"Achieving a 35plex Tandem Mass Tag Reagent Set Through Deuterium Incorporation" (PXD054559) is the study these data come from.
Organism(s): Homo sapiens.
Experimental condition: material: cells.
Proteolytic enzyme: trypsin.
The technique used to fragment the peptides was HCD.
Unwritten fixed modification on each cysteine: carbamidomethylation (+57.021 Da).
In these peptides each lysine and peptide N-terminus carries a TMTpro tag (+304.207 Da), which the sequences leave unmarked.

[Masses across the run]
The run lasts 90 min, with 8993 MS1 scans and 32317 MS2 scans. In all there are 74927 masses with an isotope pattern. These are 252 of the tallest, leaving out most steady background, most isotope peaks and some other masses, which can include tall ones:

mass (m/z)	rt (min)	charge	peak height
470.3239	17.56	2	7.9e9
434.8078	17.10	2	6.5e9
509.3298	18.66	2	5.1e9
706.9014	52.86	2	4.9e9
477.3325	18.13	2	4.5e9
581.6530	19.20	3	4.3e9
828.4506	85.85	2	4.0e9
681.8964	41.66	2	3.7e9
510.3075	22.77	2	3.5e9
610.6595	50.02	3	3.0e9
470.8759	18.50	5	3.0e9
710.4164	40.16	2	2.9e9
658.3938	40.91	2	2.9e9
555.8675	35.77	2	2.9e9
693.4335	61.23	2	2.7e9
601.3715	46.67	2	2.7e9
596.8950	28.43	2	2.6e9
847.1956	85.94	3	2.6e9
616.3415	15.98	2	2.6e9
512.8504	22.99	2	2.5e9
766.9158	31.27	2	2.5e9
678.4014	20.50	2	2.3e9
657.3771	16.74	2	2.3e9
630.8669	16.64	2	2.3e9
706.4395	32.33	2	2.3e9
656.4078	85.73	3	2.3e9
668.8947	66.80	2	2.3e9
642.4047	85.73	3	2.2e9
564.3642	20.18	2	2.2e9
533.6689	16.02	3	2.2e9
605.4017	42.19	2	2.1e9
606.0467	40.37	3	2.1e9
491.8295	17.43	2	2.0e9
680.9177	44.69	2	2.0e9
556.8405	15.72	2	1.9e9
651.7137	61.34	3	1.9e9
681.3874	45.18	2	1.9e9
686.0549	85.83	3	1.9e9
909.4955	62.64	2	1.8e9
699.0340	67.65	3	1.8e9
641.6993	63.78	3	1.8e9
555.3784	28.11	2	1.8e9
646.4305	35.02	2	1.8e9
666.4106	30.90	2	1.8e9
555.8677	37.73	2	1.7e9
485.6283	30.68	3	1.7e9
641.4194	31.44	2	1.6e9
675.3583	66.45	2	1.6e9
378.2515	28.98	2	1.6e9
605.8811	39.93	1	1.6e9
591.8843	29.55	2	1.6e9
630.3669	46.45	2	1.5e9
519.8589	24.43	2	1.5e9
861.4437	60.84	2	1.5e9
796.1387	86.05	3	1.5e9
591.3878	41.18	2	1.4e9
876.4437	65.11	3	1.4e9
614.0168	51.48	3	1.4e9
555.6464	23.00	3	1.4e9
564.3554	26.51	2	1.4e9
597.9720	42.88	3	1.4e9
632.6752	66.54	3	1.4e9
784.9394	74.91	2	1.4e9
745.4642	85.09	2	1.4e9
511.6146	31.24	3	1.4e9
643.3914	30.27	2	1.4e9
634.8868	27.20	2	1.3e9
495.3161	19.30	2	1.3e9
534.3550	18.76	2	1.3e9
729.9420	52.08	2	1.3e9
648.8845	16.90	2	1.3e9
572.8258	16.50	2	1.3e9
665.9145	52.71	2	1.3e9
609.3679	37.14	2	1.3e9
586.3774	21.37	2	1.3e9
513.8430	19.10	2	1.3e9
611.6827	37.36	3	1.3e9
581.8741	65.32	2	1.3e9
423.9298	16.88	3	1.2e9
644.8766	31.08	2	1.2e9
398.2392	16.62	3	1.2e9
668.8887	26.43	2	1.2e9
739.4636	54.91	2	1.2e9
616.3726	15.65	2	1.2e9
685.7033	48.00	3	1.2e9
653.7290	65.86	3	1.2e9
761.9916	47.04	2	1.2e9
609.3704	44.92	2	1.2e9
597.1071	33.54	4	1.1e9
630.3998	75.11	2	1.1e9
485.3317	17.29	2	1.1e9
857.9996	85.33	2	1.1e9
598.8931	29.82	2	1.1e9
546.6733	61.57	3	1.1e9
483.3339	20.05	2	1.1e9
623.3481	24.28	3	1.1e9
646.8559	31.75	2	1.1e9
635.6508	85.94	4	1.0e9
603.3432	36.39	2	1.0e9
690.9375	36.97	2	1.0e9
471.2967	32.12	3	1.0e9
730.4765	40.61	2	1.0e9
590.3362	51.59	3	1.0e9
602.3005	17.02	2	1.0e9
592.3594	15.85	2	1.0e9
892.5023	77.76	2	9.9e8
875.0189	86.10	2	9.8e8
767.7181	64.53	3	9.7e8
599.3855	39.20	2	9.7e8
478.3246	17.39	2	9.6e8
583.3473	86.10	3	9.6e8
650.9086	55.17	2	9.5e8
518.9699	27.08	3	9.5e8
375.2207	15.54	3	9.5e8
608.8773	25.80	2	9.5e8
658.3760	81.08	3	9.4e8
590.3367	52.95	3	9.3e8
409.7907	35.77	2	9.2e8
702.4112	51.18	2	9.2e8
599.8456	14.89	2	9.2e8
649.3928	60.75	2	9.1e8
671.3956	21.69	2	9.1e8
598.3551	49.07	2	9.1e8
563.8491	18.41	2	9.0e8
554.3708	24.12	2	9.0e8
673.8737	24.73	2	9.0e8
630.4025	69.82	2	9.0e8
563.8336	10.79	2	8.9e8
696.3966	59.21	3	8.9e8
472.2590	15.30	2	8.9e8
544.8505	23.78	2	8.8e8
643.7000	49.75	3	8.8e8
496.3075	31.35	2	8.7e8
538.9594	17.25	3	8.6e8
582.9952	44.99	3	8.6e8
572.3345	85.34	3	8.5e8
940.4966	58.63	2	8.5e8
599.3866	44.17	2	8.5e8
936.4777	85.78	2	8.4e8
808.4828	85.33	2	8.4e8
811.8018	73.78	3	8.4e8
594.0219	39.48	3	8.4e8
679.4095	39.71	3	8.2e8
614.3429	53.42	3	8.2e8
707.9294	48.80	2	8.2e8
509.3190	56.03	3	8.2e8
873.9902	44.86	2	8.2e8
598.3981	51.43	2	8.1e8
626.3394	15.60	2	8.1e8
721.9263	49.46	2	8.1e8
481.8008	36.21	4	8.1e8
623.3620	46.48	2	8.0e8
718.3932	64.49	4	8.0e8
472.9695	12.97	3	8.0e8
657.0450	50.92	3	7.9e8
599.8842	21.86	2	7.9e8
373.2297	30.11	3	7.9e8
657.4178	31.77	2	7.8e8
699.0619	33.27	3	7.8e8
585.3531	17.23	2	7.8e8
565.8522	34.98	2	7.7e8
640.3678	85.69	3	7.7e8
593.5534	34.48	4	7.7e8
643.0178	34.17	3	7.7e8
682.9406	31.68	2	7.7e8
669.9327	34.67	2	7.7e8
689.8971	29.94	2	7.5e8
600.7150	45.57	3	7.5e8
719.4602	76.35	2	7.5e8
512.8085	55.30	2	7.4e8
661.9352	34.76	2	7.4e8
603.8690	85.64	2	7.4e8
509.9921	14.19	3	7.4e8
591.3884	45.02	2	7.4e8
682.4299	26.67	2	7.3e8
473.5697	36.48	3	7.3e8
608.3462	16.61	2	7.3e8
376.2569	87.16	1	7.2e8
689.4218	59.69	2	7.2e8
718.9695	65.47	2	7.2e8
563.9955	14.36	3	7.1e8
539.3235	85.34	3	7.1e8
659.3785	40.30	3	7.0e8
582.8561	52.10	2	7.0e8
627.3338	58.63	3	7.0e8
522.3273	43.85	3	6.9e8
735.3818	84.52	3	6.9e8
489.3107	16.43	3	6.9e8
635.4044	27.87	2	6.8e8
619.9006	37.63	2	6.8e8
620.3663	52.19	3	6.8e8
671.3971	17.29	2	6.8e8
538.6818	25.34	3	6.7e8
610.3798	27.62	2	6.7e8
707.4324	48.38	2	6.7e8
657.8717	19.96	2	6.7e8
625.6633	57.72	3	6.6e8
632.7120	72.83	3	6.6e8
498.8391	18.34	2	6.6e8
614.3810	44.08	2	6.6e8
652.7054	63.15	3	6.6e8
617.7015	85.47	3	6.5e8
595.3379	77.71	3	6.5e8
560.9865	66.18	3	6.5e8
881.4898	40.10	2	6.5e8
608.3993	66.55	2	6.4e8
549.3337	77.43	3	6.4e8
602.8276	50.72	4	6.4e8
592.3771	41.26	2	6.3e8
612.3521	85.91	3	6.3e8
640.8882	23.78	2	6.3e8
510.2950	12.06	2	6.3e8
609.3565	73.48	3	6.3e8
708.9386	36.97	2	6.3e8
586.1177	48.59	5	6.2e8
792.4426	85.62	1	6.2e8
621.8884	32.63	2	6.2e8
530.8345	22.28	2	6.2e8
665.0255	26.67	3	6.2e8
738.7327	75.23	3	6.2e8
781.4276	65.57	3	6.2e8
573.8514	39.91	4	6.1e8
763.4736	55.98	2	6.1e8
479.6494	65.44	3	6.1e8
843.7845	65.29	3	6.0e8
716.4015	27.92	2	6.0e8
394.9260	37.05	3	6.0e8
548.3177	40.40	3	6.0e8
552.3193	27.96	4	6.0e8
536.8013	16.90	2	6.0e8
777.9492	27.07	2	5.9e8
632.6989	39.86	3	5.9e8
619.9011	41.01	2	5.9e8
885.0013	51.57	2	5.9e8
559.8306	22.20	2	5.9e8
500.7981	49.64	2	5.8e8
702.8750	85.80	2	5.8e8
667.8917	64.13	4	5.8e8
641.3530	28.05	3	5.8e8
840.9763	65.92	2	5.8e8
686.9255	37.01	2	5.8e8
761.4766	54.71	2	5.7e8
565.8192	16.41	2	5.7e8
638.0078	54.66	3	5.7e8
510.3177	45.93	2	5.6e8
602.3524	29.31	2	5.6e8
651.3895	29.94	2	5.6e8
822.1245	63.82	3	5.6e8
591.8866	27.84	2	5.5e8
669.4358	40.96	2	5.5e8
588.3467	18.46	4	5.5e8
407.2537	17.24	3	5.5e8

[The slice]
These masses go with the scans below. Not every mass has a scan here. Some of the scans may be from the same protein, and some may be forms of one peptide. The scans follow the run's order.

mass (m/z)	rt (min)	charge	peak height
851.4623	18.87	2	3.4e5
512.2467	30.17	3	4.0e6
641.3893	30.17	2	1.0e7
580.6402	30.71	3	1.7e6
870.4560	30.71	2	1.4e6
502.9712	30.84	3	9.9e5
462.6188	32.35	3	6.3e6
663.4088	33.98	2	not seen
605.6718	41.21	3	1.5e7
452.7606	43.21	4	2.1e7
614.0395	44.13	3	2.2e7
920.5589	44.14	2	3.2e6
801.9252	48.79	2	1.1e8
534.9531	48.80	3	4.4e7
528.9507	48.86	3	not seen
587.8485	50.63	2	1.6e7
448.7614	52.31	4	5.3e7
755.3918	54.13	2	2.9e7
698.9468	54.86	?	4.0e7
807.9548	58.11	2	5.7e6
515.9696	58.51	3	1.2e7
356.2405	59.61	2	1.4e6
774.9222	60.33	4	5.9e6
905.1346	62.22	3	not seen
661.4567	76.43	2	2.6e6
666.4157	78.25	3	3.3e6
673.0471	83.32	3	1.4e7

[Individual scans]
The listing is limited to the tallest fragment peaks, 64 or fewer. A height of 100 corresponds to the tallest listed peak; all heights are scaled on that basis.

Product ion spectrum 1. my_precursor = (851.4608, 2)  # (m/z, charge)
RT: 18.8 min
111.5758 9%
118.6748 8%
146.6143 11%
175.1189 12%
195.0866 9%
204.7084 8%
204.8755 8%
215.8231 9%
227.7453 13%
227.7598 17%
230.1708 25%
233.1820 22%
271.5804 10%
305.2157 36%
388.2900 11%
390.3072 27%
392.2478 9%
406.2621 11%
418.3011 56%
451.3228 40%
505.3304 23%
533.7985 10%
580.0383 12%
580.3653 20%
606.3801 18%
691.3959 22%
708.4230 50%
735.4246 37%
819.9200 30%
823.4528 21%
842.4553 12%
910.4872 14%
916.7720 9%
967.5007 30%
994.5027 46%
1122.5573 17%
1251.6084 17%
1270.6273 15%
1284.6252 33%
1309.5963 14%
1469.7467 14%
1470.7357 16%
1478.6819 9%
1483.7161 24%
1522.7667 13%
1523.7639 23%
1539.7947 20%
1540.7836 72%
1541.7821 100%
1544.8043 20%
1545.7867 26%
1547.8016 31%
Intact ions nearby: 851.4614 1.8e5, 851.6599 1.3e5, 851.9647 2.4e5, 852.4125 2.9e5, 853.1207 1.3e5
Top hit: LSTEGSDQEK
Reliability: confident, 99%
Source protein: Peptidyl-glycine alpha-amidating monooxygenase (PAM, P19021)
Peak labels:
418.3011 → b1
708.4230 → y3
994.5027 → b7
451.3228 → y1
735.4246 → b4
305.2157 → tag ion
1284.6252 → y9
967.5007 → y6
390.3072 → a1
505.3304 → b2
691.3959 → y3-NH3
823.4528 → y4
580.3653 → y2
606.3801 → b3
1122.5573 → b8
1251.6084 → b9
910.4872 → y5
842.4553 → p-H2O++

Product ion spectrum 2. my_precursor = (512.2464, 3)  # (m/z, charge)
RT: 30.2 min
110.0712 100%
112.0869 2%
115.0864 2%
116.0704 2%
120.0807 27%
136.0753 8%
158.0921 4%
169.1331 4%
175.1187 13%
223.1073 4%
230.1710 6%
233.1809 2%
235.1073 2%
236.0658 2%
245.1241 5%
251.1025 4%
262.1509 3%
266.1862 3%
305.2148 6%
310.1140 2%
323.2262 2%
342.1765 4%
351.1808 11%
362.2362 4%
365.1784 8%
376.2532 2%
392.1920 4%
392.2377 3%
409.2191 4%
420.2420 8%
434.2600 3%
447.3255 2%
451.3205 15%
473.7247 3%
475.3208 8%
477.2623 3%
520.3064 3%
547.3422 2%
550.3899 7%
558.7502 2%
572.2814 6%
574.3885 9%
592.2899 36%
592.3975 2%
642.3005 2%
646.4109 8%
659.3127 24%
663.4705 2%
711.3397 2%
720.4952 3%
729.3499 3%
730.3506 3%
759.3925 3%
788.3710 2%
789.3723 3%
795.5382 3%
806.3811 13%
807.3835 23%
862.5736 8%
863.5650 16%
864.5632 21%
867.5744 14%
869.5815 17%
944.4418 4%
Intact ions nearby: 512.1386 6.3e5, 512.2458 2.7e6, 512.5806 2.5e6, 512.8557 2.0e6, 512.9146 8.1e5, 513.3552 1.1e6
Top hit: N[Deamidated]GDHFSYFSR
Reliability: confident, 99%
Source protein: DNA ligase 3 (LIG3, P49916)
Peak labels:
110.0712 → immonium H
592.2899 → b3
120.0807 → immonium F
659.3127 → y5
806.3811 → y6
175.1187 → y1
420.2420 → b1
136.0753 → immonium Y
365.1784 → b4++
305.2148 → tag ion
572.2814 → y4
245.1241 → y2-NH3
251.1025 → SY internal
158.0921 → y1-NH3
392.1920 → y3-NH3
409.2191 → y3
223.1073 → SY-CO internal
477.2623 → b2
262.1509 → y2
729.3499 → b4
310.1140 → GDH internal
235.1073 → FS internal
112.0869 → immonium R-NH3
711.3397 → b4-H2O
788.3710 → y6-H2O

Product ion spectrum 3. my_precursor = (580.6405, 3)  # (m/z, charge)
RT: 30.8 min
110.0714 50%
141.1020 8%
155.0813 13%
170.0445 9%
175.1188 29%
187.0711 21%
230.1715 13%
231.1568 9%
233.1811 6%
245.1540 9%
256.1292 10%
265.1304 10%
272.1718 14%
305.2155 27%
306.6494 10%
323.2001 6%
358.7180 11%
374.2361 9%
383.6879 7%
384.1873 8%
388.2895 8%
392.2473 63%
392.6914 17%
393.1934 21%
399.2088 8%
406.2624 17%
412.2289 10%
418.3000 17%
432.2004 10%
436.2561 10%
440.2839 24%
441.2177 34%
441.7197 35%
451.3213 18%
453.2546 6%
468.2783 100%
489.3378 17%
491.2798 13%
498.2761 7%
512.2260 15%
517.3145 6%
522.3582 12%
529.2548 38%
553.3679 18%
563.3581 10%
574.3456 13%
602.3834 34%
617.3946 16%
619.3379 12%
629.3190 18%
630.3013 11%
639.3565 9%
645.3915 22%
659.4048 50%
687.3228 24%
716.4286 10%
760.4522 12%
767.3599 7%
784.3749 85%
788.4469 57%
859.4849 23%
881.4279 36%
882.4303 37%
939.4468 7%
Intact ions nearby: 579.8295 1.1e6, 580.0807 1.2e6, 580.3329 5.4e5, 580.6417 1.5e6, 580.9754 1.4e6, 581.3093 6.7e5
Top hit: SPLGEAPPGTPPCR
Reliability: confident, 99%
Source protein: Zinc finger protein 428 (ZNF428, Q96B54)
Peak labels:
784.3749 → y7
392.2473 → b1
788.4469 → b5
659.4048 → b4
529.2548 → y4
882.4303 → y8 isotope
881.4279 → y8
441.7197 → y8++ isotope
441.2177 → y8++
602.3834 → b3
175.1188 → y1
305.2155 → tag ion
687.3228 → y6
859.4849 → b6
187.0711 → GE internal
392.6914 → y7++
512.2260 → y4-NH3
155.0813 → PG internal
760.4522 → a5
630.3013 → y5
306.6494 → y5-H2O++
256.1292 → PGT internal
265.1304 → y4++
432.2004 → y3
383.6879 → y7-H2O++

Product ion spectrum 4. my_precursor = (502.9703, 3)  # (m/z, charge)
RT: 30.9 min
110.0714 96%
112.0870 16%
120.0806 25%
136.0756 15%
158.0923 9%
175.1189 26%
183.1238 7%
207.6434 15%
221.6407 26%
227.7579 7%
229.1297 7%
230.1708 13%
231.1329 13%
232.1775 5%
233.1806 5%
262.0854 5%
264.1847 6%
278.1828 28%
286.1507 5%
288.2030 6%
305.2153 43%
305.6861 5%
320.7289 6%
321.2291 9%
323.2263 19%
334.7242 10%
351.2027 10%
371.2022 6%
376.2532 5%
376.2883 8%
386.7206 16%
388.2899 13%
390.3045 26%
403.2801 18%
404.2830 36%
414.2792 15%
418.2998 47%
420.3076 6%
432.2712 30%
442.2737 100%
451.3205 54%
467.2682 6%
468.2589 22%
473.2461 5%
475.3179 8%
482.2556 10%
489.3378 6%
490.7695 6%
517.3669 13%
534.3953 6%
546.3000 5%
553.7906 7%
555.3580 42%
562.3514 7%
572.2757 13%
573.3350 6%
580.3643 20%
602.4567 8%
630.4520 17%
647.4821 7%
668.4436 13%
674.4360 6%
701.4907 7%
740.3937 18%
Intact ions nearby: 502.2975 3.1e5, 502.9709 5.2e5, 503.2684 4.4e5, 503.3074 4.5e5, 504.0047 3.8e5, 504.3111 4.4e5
Top hit: HLLVCEK
Reliability: confident, 98%
Source protein: Ribonuclease P protein subunit p40 (RPP40, O75818)
Peak labels:
442.2737 → b1
110.0714 → immonium H
451.3205 → y1
305.2153 → tag ion
555.3580 → b2
278.1828 → b2++
221.6407 → b1++
468.2589 → y5-NH3++
580.3643 → y2
740.3937 → y3
414.2792 → a1
668.4436 → b3
334.7242 → b3++
562.3514 → y2-H2O

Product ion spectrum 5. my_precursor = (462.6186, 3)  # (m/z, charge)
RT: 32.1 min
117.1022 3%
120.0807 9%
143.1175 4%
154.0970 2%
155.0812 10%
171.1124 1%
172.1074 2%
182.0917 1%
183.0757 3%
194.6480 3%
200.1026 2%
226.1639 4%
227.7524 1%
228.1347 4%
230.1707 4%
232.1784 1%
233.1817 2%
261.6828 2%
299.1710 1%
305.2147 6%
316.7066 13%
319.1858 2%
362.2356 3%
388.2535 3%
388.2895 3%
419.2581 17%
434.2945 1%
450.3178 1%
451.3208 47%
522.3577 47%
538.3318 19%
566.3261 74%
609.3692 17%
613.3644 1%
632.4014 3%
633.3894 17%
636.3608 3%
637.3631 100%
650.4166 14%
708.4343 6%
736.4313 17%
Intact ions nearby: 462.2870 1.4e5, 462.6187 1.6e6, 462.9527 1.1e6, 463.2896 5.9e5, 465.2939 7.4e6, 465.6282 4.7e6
Top hit: GGFAVQAK
Reliability: confident, 99%
Source protein: Ribosome biogenesis protein BRX1 homolog (BRIX1, Q8TDN6)
Peak labels:
637.3631 → b4
566.3261 → b3
451.3208 → y1
522.3577 → y2
538.3318 → a3
419.2581 → b2
609.3692 → a4
736.4313 → b5
633.3894 → y3-NH3
650.4166 → y3
120.0807 → immonium F
305.2147 → tag ion
708.4343 → a5
226.1639 → y1++
143.1175 → AV-CO internal
228.1347 → VQ internal
632.4014 → y3-H2O
362.2356 → b1
172.1074 → QA-CO internal
261.6828 → y2++
200.1026 → QA internal
171.1124 → AV internal
434.2945 → y1-NH3
299.1710 → AVQ internal

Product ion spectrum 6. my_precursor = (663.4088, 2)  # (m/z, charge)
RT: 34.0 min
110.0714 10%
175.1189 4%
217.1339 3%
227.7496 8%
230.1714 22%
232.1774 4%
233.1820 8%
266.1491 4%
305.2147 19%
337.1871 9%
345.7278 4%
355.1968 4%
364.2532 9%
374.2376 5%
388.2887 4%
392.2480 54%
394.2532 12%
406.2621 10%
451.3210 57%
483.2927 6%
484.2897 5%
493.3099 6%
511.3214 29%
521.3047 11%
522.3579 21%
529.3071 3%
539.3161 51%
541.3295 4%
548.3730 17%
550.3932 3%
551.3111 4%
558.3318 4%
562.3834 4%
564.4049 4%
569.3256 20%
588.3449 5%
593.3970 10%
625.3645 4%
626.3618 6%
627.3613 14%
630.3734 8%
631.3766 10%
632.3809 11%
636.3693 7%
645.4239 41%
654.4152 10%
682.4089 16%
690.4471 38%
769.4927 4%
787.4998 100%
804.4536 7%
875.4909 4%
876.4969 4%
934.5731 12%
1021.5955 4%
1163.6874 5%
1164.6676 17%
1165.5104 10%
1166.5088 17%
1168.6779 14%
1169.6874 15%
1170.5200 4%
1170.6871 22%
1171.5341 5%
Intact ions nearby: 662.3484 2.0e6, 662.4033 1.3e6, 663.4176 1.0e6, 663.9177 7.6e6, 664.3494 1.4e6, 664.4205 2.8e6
Top hit: SFPPAAK
Reliability: confident, 99%
Source protein: DNA ligase 3 (LIG3, P49916)
Peak labels:
787.4998 → y5
451.3210 → y1
392.2480 → b1
539.3161 → b2
690.4471 → y4
511.3214 → a2
522.3579 → y2
305.2147 → tag ion
394.2532 → y5++
934.5731 → y6
521.3047 → b2-H2O
593.3970 → y3
337.1871 → PPAA internal
364.2532 → a1
636.3693 → b3
804.4536 → b5
345.7278 → y4++
266.1491 → PPA internal
876.4969 → b6 isotope
875.4909 → b6

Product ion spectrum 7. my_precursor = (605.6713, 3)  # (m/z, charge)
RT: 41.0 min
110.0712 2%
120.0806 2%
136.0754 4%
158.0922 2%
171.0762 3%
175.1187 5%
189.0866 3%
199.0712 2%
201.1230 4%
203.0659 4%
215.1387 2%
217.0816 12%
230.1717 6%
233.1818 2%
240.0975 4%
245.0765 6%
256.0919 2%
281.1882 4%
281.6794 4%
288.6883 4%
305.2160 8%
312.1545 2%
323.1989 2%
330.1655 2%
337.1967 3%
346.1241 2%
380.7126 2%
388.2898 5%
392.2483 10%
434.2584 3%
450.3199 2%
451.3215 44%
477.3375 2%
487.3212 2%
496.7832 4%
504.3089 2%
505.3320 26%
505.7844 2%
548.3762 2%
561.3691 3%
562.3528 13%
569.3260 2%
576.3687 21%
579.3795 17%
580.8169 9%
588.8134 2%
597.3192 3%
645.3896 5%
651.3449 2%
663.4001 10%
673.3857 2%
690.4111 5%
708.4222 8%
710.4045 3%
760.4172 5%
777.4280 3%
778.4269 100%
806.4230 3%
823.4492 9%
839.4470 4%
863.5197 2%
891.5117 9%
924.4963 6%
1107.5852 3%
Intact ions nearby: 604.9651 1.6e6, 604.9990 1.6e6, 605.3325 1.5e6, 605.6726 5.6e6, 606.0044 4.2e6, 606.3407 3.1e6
Top hit: SLASDITDEQK
Reliability: confident, 99%
Source protein: Ribosyldihydronicotinamide dehydrogenase [quinone] (NQO2, P16083)
Peak labels:
778.4269 → b5
451.3215 → y1
505.3320 → b2
576.3687 → b3
579.3795 → y2
562.3528 → y2-NH3
217.0816 → TD internal
392.2483 → b1
663.4001 → b4
823.4492 → y4
891.5117 → b6
708.4222 → y3
305.2160 → tag ion
245.0765 → DE internal
924.4963 → y5
645.3896 → b4-H2O
690.4111 → y3-H2O
760.4172 → b5-H2O
281.6794 → y2-NH3++
203.0659 → SD internal
189.0866 → TD-CO internal
561.3691 → y2-H2O
1107.5852 → b8
806.4230 → y4-NH3
215.1387 → IT internal
487.3212 → b2-H2O
477.3375 → a2
346.1241 → TDE internal
199.0712 → TD-H2O internal
863.5197 → a6
548.3762 → a3
312.1545 → DIT-H2O internal
330.1655 → DIT internal

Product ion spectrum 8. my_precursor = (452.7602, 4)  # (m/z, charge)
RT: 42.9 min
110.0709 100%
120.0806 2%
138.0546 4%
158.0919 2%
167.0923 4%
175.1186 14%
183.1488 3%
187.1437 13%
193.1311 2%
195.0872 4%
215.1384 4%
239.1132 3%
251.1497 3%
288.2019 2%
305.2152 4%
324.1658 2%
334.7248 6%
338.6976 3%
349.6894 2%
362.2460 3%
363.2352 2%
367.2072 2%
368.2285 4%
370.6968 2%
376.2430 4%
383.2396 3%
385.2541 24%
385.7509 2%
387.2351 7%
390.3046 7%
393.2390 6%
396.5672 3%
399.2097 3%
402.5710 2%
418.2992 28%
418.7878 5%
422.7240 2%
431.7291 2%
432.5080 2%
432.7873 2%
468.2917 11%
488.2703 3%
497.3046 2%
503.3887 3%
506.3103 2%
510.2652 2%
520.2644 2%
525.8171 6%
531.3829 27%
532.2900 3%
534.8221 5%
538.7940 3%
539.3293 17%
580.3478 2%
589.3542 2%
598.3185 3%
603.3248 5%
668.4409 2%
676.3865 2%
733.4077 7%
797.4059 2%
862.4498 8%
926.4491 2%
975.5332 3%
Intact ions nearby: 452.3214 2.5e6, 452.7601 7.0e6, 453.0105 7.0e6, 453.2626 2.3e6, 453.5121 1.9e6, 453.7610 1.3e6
Top hit: LLHTLEGHAM[Oxidation]PIR
Reliability: confident, 99%
Source protein: Superkiller complex protein 8 (SKIC8, Q9GZS3)
Peak labels:
110.0709 → immonium H
418.2992 → b1
531.3829 → b2
385.2541 → y3
539.3293 → y5-CH4SO
175.1186 → y1
187.1437 → TL-CO internal
468.2917 → y4-CH4SO
862.4498 → y8-CH4SO
390.3046 → a1
733.4077 → y7-CH4SO
525.8171 → b7-H2O++
334.7248 → b3++
603.3248 → y5
534.8221 → b7++
305.2152 → tag ion
215.1384 → TL internal
195.0872 → GH internal
167.0923 → GH-CO internal
376.2430 → b4-H2O++
368.2285 → y3-NH3
338.6976 → y6-CH4SO++
399.2097 → y7++
532.2900 → y4
503.3887 → a2
488.2703 → y9-CH4SO++
251.1497 → LH internal
975.5332 → y9-CH4SO
239.1132 → HT internal
676.3865 → y6-CH4SO
367.2072 → y7-CH4SO++
370.6968 → y6++
432.7873 → b5-H2O++
402.5710 → b8+++
506.3103 → b6++
497.3046 → b6-H2O++
797.4059 → y7
926.4491 → y8
668.4409 → b3
193.1311 → y3++
288.2019 → y2
520.2644 → y9++
158.0919 → y1-NH3

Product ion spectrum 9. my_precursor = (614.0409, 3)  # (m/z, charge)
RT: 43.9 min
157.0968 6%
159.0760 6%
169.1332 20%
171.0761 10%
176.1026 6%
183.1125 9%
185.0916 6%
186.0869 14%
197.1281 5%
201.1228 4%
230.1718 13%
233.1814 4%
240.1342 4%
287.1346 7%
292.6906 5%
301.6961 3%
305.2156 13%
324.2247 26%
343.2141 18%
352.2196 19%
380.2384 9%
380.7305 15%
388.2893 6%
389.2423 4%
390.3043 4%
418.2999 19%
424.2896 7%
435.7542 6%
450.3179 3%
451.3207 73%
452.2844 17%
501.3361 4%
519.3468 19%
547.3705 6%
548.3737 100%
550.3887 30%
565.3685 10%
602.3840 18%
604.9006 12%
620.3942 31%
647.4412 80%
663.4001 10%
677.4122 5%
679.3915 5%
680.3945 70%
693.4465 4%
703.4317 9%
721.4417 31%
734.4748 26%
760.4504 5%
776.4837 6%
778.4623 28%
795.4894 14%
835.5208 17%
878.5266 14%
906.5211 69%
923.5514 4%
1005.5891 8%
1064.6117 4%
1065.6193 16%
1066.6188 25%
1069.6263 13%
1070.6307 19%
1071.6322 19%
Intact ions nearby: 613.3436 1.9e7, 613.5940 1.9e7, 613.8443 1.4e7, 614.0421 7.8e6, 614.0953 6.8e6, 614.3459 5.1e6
Top hit: LTTTGQVTSPVK
Reliability: confident, 99%
Source protein: DNA ligase 3 (LIG3, P49916)
Peak labels:
647.4412 → y3
451.3207 → y1
906.5211 → b6
721.4417 → b4
620.3942 → b3
550.3887 → y2
778.4623 → b5
734.4748 → y4
324.2247 → y3++
169.1332 → PV-CO internal
418.2999 → b1
519.3468 → b2
602.3840 → b3-H2O
835.5208 → y5
186.0869 → GQ internal
878.5266 → a6
305.2156 → tag ion
183.1125 → VT-H2O internal
703.4317 → b4-H2O
1005.5891 → b7
287.1346 → TGQ internal
159.0760 → TG internal
157.0968 → SP-CO internal
185.0916 → SP internal
197.1281 → PV internal
760.4504 → b5-H2O
693.4465 → a4
201.1228 → VT internal
390.3043 → a1
501.3361 → b2-H2O

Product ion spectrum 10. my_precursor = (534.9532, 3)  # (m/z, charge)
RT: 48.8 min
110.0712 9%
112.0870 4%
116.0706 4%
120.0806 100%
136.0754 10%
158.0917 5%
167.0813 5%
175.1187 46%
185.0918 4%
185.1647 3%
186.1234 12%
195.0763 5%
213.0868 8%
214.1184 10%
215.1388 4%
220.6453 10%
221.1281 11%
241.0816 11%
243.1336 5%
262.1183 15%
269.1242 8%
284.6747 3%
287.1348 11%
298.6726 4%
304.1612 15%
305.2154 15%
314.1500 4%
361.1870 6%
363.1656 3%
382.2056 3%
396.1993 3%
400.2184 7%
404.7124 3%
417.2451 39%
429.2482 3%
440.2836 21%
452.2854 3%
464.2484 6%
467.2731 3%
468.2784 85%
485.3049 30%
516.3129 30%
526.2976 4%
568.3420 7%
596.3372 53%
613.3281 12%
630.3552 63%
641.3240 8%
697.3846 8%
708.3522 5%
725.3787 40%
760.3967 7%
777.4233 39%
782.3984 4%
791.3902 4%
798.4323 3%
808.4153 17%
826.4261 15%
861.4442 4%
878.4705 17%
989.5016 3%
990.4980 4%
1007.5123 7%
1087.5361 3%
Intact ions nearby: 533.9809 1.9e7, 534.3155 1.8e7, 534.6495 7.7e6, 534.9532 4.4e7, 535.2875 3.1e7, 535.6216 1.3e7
Top hit: YQETFNVIER
Reliability: confident, 99%
Source protein: Delta(3,5)-Delta(2,4)-dienoyl-CoA isomerase, mitochondrial (ECH1, Q13011)
Peak labels:
120.0806 → immonium F
468.2784 → b1
630.3552 → y5
596.3372 → b2
175.1187 → y1
725.3787 → b3
417.2451 → y3
777.4233 → y6
516.3129 → y4
440.2836 → a1
808.4153 → b4-H2O
878.4705 → y7
826.4261 → b4
304.1612 → y2
262.1183 → FN internal
305.2154 → tag ion
613.3281 → y5-NH3
186.1234 → NV-CO internal
287.1348 → y2-NH3
214.1184 → NV internal
136.0754 → immonium Y
697.3846 → a3
760.3967 → y6-NH3
1007.5123 → y8
400.2184 → y3-NH3
568.3420 → a2
361.1870 → FNV internal
708.3522 → b3-NH3
158.0917 → y1-NH3
243.1336 → IE internal
861.4442 → y7-NH3
112.0870 → immonium R-NH3
215.1388 → IE-CO internal
363.1656 → TFN internal
989.5016 → y8-H2O
798.4323 → a4
1087.5361 → b6

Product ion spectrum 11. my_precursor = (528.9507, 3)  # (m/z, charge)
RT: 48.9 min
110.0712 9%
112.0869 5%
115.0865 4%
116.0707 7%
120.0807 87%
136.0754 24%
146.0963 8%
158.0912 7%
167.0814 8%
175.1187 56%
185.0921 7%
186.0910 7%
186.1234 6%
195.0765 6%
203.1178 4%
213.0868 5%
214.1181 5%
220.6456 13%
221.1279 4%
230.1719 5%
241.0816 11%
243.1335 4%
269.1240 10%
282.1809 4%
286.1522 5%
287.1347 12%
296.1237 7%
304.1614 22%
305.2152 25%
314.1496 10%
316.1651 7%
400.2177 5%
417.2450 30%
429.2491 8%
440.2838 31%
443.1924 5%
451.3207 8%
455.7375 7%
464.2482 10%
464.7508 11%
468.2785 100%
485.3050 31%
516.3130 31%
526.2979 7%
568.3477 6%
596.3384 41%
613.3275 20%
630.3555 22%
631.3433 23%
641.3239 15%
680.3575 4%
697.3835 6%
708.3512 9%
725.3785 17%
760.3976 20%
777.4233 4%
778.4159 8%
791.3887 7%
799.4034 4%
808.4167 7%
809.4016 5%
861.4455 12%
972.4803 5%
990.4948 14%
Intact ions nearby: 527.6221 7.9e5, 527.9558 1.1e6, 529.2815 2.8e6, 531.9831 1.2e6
Against scan 10, the neutral mass is about 18.01 Da lighter. The peaks in common include scan 10's b2, b3, y1, y2, y3, y4, y5 and y6. Shifted by that mass: scan 10's b4 to 808.4167.
Top hit: YQET[Dehydrated]FNVIER
Reliability: fairly confident, 90%
Source protein: Delta(3,5)-Delta(2,4)-dienoyl-CoA isomerase, mitochondrial (ECH1, Q13011)
Peak labels:
468.2785 → b1
120.0807 → immonium F
175.1187 → y1
596.3384 → b2
440.2838 → a1
516.3130 → y4
417.2450 → y3
305.2152 → tag ion
136.0754 → immonium Y
630.3555 → y5
304.1614 → y2
760.3976 → y6-NH3
613.3275 → y5-NH3
725.3785 → b3
287.1347 → y2-NH3
708.3512 → b3-NH3
185.0921 → ET[Dehydrated]-CO internal
158.0912 → y1-NH3
808.4167 → b4
791.3887 → b4-NH3
697.3835 → a3
186.1234 → NV-CO internal
195.0765 → ET[Dehydrated]-H2O internal
213.0868 → ET[Dehydrated] internal
112.0869 → immonium R-NH3
972.4803 → y8-NH3
286.1522 → y2-H2O
400.2177 → y3-NH3
214.1181 → NV internal
243.1335 → IE internal
777.4233 → y6

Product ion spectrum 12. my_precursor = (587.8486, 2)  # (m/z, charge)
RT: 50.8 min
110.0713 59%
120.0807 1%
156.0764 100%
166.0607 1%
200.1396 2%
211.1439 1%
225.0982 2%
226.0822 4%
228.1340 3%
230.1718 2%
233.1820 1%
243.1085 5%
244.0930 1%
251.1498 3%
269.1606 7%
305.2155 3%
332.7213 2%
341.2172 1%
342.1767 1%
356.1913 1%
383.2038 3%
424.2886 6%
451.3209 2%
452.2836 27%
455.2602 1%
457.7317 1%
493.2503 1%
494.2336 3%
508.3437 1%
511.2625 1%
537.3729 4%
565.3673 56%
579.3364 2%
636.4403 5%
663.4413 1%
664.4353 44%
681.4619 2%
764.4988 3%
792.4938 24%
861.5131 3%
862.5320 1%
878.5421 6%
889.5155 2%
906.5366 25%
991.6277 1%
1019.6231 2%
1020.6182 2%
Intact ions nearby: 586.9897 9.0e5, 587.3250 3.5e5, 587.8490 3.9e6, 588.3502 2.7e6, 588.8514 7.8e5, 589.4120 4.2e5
Top hit: FLVQNIH
Reliability: confident, 99%
Source protein: Ribosome biogenesis protein BRX1 homolog (BRIX1, Q8TDN6)
Peak labels:
156.0764 → y1
110.0713 → immonium H
565.3673 → b2
664.4353 → b3
452.2836 → b1
906.5366 → b5
792.4938 → b4
269.1606 → y2
878.5421 → a5
424.2886 → a1
243.1085 → QN internal
636.4403 → a3
537.3729 → a2
764.4988 → a4
305.2155 → tag ion
494.2336 → y4-NH3
228.1340 → VQ internal
383.2038 → y3
251.1498 → y2-H2O
1020.6182 → b6 isotope
1019.6231 → b6
200.1396 → VQ-CO internal
889.5155 → b5-NH3
579.3364 → p-NH3++
342.1767 → VQN internal
493.2503 → y4-H2O
511.2625 → y4
120.0807 → immonium F
356.1913 → QNI internal
455.2602 → LVQN internal
341.2172 → LVQ internal
991.6277 → a6

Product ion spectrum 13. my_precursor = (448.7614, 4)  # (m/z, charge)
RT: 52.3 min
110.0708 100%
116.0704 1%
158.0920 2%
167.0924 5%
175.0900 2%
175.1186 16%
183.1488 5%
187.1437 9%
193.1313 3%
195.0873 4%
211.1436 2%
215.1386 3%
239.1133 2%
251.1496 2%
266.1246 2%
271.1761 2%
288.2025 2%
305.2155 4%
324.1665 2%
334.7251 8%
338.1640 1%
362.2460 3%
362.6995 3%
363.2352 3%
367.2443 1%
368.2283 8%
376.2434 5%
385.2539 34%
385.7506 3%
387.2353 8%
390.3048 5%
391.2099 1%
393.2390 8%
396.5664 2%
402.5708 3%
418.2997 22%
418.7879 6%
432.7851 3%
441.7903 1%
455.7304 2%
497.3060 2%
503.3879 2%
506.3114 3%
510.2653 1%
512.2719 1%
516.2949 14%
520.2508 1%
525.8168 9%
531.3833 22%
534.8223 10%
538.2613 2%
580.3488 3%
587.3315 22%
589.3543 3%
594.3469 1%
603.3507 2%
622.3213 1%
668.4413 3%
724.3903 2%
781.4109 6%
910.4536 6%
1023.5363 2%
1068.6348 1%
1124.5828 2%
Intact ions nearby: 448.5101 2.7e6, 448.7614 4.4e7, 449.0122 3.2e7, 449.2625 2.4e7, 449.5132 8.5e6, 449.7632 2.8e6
Relative to scan 8, the neutral mass is about 16.00 Da lighter. Recurring here: scan 8's b3++, b6++, b7++, b8+++, y1, y2, y3 and y3++. Shifted by that mass, divided by the ion's charge: that scan's y4 to 516.2949, y5 to 587.3315, y6++ to 362.6995, y7 to 781.4109, y7++ to 391.2099.
Top hit: LLHTLEGHAMPIR
Reliability: confident, 99%
Source protein: Superkiller complex protein 8 (SKIC8, Q9GZS3)
Peak labels:
110.0708 → immonium H
385.2539 → y3
531.3833 → b2
418.2997 → b1
587.3315 → y5
175.1186 → y1
516.2949 → y4
534.8223 → b7++
187.1437 → TL-CO internal
525.8168 → b7-H2O++
334.7251 → b3++
368.2283 → y3-NH3
910.4536 → y8
781.4109 → y7
376.2434 → b4-H2O++
167.0924 → GH-CO internal
390.3048 → a1
183.1488 → PI-CO internal
305.2155 → tag ion
195.0873 → GH internal
362.6995 → y6++
193.1313 → y3++
215.1386 → TL internal
506.3114 → b6++
432.7851 → b5-H2O++
402.5708 → b8+++
668.4413 → b3
497.3060 → b6-H2O++
211.1436 → PI internal
288.2025 → y2
239.1133 → HT internal
724.3903 → y6
503.3879 → a2
271.1761 → y2-NH3
603.3507 → b8++
1023.5363 → y9
251.1496 → LH internal
158.0920 → y1-NH3
1124.5828 → y10
455.7304 → y8++
266.1246 → GHA internal
391.2099 → y7++
1068.6348 → b7
367.2443 → y3-H2O
441.7903 → b5++
512.2719 → y9++
594.3469 → b8-H2O++
622.3213 → y11-H2O++

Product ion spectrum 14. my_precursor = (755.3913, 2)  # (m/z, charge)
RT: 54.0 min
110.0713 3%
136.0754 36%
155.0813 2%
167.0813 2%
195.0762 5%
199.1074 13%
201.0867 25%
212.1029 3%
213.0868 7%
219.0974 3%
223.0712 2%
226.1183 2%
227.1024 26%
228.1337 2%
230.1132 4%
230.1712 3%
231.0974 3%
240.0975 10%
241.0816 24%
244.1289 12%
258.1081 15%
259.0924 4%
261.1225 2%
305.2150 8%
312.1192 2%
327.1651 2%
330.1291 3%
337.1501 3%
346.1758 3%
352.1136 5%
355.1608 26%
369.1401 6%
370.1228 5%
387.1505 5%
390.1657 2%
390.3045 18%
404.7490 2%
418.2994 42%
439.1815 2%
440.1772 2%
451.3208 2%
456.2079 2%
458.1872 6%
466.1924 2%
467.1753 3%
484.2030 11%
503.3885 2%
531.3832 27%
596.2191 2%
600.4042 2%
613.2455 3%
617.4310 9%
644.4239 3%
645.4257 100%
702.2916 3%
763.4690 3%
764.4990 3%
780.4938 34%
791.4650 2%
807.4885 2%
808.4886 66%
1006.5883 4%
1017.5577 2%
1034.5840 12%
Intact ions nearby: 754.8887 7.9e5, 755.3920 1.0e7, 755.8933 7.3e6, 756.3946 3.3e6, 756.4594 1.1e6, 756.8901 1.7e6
Top hit: ILNYPEQEEA
Reliability: confident, 99%
Source protein: E3 ubiquitin-protein ligase MARCHF5 (MARCHF5, Q9NX47)
Peak labels:
645.4257 → b3
808.4886 → b4
418.2994 → b1
136.0754 → immonium Y
780.4938 → a4
531.3832 → b2
355.1608 → PEQ internal
227.1024 → PE internal
201.0867 → y2-H2O
241.0816 → EE-H2O internal
390.3045 → a1
258.1081 → EQ internal
199.1074 → PE-CO internal
1034.5840 → b6
484.2030 → PEQE internal
240.0975 → EQ-H2O internal
617.4310 → a3
305.2150 → tag ion
369.1401 → EQE-H2O internal
458.1872 → y4-H2O
387.1505 → EQE internal
230.1132 → EQ-CO internal
259.0924 → EE internal
1006.5883 → a6
231.0974 → EE-CO internal
702.2916 → y6
613.2455 → PEQEE internal
330.1291 → y3-H2O
337.1501 → PEQ-H2O internal
219.0974 → y2
1017.5577 → b6-NH3
261.1225 → YP internal
791.4650 → b4-NH3
503.3885 → a2
390.1657 → YPE internal
228.1337 → LN internal

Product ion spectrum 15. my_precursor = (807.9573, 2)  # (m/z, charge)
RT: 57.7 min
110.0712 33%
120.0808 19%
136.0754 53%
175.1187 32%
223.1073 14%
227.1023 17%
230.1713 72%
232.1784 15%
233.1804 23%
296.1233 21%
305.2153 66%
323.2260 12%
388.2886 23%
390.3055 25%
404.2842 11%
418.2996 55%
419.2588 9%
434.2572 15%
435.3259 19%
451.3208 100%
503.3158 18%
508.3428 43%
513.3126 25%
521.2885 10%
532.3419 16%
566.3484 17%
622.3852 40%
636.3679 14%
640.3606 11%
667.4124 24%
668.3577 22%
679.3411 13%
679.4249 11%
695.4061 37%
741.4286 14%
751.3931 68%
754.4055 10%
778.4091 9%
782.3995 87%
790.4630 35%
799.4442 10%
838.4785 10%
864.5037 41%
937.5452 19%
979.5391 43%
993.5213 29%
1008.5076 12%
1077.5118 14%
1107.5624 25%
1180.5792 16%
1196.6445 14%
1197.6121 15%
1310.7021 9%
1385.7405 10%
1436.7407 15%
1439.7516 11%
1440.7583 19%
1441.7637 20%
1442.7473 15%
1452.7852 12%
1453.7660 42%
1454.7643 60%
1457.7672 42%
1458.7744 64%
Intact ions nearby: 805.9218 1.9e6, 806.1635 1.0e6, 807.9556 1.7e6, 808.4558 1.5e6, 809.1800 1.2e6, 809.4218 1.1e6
Top hit: LW[Dioxidation]DLENGK
Reliability: fairly confident, 90%
Source protein: Superkiller complex protein 8 (SKIC8, Q9GZS3)
Peak labels:
451.3208 → y1
751.3931 → b3
305.2153 → tag ion
418.2996 → b1
508.3428 → y2
979.5391 → y6
864.5037 → y5
622.3852 → y3
993.5213 → b5
390.3055 → a1
1107.5624 → b6
1180.5792 → y7-NH3
1197.6121 → y7
636.3679 → b2
799.4442 → p-NH3++

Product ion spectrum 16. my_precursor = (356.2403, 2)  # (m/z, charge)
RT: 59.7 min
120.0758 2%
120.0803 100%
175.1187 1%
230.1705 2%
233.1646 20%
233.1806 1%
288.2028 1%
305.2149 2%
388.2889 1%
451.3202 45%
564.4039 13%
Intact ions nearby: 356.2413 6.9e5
Top hit: no confident match

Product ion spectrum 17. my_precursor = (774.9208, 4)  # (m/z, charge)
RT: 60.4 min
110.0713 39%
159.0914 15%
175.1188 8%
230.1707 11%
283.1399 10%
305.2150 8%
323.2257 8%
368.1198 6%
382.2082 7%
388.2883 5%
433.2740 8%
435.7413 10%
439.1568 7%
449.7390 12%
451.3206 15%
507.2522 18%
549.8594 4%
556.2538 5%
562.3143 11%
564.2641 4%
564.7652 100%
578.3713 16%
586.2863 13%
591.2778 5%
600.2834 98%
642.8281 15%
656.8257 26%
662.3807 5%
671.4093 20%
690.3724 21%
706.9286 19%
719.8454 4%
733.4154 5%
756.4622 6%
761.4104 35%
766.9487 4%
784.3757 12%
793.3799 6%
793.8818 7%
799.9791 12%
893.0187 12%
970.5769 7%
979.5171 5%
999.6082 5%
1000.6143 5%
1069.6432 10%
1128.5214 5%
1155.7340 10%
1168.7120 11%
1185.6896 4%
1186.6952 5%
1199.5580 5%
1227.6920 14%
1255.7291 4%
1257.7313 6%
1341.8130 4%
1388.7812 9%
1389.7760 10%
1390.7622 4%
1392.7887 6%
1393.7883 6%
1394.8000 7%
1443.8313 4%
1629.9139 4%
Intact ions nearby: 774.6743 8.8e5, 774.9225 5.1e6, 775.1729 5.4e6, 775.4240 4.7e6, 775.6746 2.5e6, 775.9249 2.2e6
Top hit: QEQAHDDAIWSVAWGTNKK
Reliability: confident, 99%
Source protein: Superkiller complex protein 8 (SKIC8, Q9GZS3)
Peak labels:
564.7652 → b7++
600.2834 → b8++
110.0713 → immonium H
761.4104 → b4
656.8257 → b9++
690.3724 → b3
671.4093 → y6++
706.9286 → y7++
507.2522 → b6++
578.3713 → y5++
159.0914 → immonium W
451.3206 → y1
449.7390 → b5++
893.0187 → y10++
784.3757 → b11-H2O++
799.9791 → y9++
562.3143 → b2
1155.7340 → y5
305.2150 → tag ion
433.2740 → b1
793.8818 → b11++ isotope
439.1568 → AHDD internal
756.4622 → y8++
793.3799 → b11++
368.1198 → HDD internal
662.3807 → a3
1128.5214 → b7
1199.5580 → b8
556.2538 → b7-NH3++
733.4154 → a4
591.2778 → b8-H2O++
549.8594 → y4++
1341.8130 → y6

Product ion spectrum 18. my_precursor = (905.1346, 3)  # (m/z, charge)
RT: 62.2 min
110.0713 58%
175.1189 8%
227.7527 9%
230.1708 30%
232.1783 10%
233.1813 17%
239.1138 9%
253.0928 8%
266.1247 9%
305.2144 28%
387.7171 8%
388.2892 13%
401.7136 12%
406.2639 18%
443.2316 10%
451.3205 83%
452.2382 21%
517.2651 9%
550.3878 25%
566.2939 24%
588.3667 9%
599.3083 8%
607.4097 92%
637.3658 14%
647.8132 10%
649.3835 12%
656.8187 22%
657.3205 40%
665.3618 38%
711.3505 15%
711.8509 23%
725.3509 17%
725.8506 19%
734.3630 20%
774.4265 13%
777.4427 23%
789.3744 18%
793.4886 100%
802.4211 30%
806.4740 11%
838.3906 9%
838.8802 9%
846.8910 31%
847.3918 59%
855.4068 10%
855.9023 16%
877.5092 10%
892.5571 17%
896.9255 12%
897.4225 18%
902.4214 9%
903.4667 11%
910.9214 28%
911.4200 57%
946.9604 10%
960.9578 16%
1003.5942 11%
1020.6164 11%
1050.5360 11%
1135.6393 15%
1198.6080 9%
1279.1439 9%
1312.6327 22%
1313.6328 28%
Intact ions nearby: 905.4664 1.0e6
Top hit: TCVHTFFDHQDQVWGVK picked at isotope +1
Reliability: confident, 99%
Source protein: Superkiller complex protein 8 (SKIC8, Q9GZS3)
Peak labels:
793.4886 → y4
607.4097 → y3
451.3205 → y1
847.3918 → b11++ isotope
110.0713 → immonium H
911.4200 → b12++ isotope
657.3205 → b8++ isotope
665.3618 → b3
846.8910 → b11++
802.4211 → b4
1313.6328 → b8 isotope
305.2144 → tag ion
910.9214 → b12++
550.3878 → y2
566.2939 → b2
656.8187 → b8++
1312.6327 → b8
452.2382 → b5++
725.8506 → b9++ isotope
406.2639 → b1
789.3744 → b10++
892.5571 → y5
725.3509 → b9++
1135.6393 → y7
637.3658 → a3
774.4265 → a4
401.7136 → b4++
1020.6164 → y6
1050.5360 → b6
903.4667 → b5
1003.5942 → y6-NH3
443.2316 → b5-H2O++
647.8132 → b8-H2O++
239.1138 → HT internal
266.1247 → HQ internal
599.3083 → b7++
253.0928 → DH internal

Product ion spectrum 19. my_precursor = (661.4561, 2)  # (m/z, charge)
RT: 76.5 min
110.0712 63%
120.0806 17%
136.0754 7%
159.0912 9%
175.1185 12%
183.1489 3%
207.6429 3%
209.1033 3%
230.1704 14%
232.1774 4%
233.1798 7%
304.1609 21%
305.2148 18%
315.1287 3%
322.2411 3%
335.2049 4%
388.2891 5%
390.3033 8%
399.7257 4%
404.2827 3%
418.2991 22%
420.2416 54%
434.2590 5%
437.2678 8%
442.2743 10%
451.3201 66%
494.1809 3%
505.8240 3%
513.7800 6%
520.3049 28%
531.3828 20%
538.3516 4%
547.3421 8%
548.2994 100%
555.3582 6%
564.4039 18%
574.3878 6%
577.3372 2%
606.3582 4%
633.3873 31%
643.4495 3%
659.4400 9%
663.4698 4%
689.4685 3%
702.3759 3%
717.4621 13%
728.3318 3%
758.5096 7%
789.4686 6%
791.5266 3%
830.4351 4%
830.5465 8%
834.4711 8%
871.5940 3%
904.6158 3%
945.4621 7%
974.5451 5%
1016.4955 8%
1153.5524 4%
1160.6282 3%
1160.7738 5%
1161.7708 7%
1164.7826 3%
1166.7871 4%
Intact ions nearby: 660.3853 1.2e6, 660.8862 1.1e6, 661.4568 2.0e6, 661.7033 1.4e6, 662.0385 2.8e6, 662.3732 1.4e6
Top hit: IIGAVLK
Reliability: fairly confident, 90%
Source protein: Olfactory receptor 6N2 (OR6N2, Q8NGY6)
Peak labels:
451.3201 → y1
418.2991 → b1
531.3828 → b2
564.4039 → y2
305.2148 → tag ion
659.4400 → b4
390.3033 → a1
758.5096 → b5
663.4698 → y3
904.6158 → y6
871.5940 → b6
791.5266 → y5

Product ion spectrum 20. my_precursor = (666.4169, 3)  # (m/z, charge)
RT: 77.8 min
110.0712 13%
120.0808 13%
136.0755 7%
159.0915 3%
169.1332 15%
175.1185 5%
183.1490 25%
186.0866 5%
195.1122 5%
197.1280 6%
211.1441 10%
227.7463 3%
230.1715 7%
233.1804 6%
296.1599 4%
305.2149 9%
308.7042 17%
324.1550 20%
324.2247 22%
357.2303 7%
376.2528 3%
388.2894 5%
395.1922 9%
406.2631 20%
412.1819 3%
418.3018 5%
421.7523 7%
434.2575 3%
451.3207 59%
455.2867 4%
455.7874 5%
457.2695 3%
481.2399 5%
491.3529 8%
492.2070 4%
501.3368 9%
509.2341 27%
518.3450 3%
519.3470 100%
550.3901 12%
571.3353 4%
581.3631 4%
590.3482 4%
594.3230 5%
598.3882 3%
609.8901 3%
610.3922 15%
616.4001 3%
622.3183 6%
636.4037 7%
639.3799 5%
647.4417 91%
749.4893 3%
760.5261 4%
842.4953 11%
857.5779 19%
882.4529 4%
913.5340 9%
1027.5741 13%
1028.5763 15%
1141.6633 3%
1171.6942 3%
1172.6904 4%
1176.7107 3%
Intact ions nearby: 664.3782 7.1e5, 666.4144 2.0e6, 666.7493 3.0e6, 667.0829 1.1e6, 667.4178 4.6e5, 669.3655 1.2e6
Top hit: TIPPEANIPIPVK
Reliability: confident, 99%
Source protein: Peptidyl-glycine alpha-amidating monooxygenase (PAM, P19021)
Peak labels:
519.3470 → b2
647.4417 → y3
451.3207 → y1
509.2341 → PPEAN internal
183.1490 → IP-CO internal
324.2247 → y3++
406.2631 → b1
324.1550 → PPE internal
857.5779 → y5
1028.5763 → b7 isotope
169.1332 → PV-CO internal
1027.5741 → b7
550.3901 → y2
842.4953 → b5
211.1441 → IP internal
395.1922 → PPEA internal
305.2149 → tag ion
501.3368 → b2-H2O
913.5340 → b6
491.3529 → a2
197.1280 → PV internal
622.3183 → PPEANI internal
195.1122 → PP internal
186.0866 → AN internal
760.5261 → y4
598.3882 → b3-H2O
412.1819 → PEAN internal
616.4001 → b3

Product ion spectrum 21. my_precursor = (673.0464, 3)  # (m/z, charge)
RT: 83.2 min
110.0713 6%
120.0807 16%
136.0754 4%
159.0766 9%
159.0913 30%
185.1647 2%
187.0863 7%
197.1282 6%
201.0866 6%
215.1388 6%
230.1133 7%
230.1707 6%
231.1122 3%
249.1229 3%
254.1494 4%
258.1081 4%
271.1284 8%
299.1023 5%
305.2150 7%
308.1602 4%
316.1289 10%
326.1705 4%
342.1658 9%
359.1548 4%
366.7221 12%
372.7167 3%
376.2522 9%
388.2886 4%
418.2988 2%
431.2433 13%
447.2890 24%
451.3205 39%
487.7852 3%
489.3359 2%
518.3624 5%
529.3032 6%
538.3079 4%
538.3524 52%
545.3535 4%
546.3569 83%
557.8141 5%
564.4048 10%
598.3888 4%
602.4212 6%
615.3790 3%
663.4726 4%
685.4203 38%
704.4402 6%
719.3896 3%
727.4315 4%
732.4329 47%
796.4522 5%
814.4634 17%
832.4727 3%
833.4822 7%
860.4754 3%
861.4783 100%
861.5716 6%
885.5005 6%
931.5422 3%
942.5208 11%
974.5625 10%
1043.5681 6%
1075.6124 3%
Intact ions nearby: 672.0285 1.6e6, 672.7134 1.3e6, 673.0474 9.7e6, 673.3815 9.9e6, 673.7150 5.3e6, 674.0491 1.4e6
Top hit: AAVWEITGAEFSK
Reliability: confident, 99%
Source protein: DNA ligase 3 (LIG3, P49916)
Peak labels:
861.4783 → b5
546.3569 → b3
538.3524 → y2
732.4329 → b4
451.3205 → y1
685.4203 → y3
159.0913 → immonium W
447.2890 → b2
814.4634 → y4
120.0807 → immonium F
942.5208 → y6
974.5625 → b6
316.1289 → WE internal
376.2522 → b1
159.0766 → TG internal
833.4822 → a5
230.1133 → TGA internal
305.2150 → tag ion
1043.5681 → y7
201.0866 → AE internal
885.5005 → y5
197.1282 → IT-H2O internal
215.1388 → IT internal
704.4402 → a4
518.3624 → a3
796.4522 → y4-H2O
258.1081 → GAE internal
359.1548 → TGAE internal
1075.6124 → b7

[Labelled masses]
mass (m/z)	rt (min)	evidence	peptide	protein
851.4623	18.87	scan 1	LSTEGSDQEK	PAM
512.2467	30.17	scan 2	N[Deamidated]GDHFSYFSR	LIG3
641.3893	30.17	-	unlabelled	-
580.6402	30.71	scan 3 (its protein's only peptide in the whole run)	SPLGEAPPGTPPCR	ZNF428 (rests on one peptide)
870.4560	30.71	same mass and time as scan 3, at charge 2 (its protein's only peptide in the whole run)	SPLGEAPPGTPPCR	ZNF428 (rests on one peptide)
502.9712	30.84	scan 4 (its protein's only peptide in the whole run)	HLLVCEK	RPP40 (rests on one peptide)
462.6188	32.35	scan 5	GGFAVQAK	BRIX1
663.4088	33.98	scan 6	SFPPAAK	LIG3
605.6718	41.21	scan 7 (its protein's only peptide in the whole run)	SLASDITDEQK	NQO2 (rests on one peptide)
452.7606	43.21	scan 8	LLHTLEGHAM[Oxidation]PIR	SKIC8
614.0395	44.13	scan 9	LTTTGQVTSPVK	LIG3
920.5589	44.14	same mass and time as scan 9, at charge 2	LTTTGQVTSPVK	LIG3
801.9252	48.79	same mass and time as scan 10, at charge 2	YQETFNVIER	ECH1
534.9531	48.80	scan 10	YQETFNVIER	ECH1
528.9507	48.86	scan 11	YQET[Dehydrated]FNVIER	ECH1
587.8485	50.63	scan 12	FLVQNIH	BRIX1
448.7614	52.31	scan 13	LLHTLEGHAMPIR	SKIC8
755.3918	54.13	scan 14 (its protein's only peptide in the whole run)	ILNYPEQEEA	MARCHF5 (rests on one peptide)
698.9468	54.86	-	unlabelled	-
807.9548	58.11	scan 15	LW[Dioxidation]DLENGK	SKIC8
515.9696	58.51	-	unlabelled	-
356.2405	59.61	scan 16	unlabelled	-
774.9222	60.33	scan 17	QEQAHDDAIWSVAWGTNKK	SKIC8
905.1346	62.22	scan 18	TCVHTFFDHQDQVWGVK picked at isotope +1	SKIC8
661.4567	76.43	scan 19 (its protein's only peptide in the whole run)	IIGAVLK	OR6N2 (rests on one peptide)
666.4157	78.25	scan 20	TIPPEANIPIPVK	PAM
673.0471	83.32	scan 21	AAVWEITGAEFSK	LIG3

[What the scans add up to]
- Scans 1 and 20: 2 peptides of Peptidyl-glycine alpha-amidating monooxygenase (PAM, P19021). These scans cover residues 340-352 and 941-950 of its 973 residues.
- Scans 2, 6, 9 and 21: 4 peptides of DNA ligase 3 (LIG3, P49916). These scans cover residues 202-213, 363-369, 519-528 and 779-791 of its 1009 residues.
- Scans 5 and 12: 2 peptides of Ribosome biogenesis protein BRX1 homolog (BRIX1, Q8TDN6). These scans cover residues 10-17 and 141-147 of its 353 residues.
- Scans 8, 13, 15, 17 and 18: 4 peptides of Superkiller complex protein 8 (SKIC8, Q9GZS3). These scans cover residues 11-29, 90-97, 182-194 and 265-281 of its 305 residues.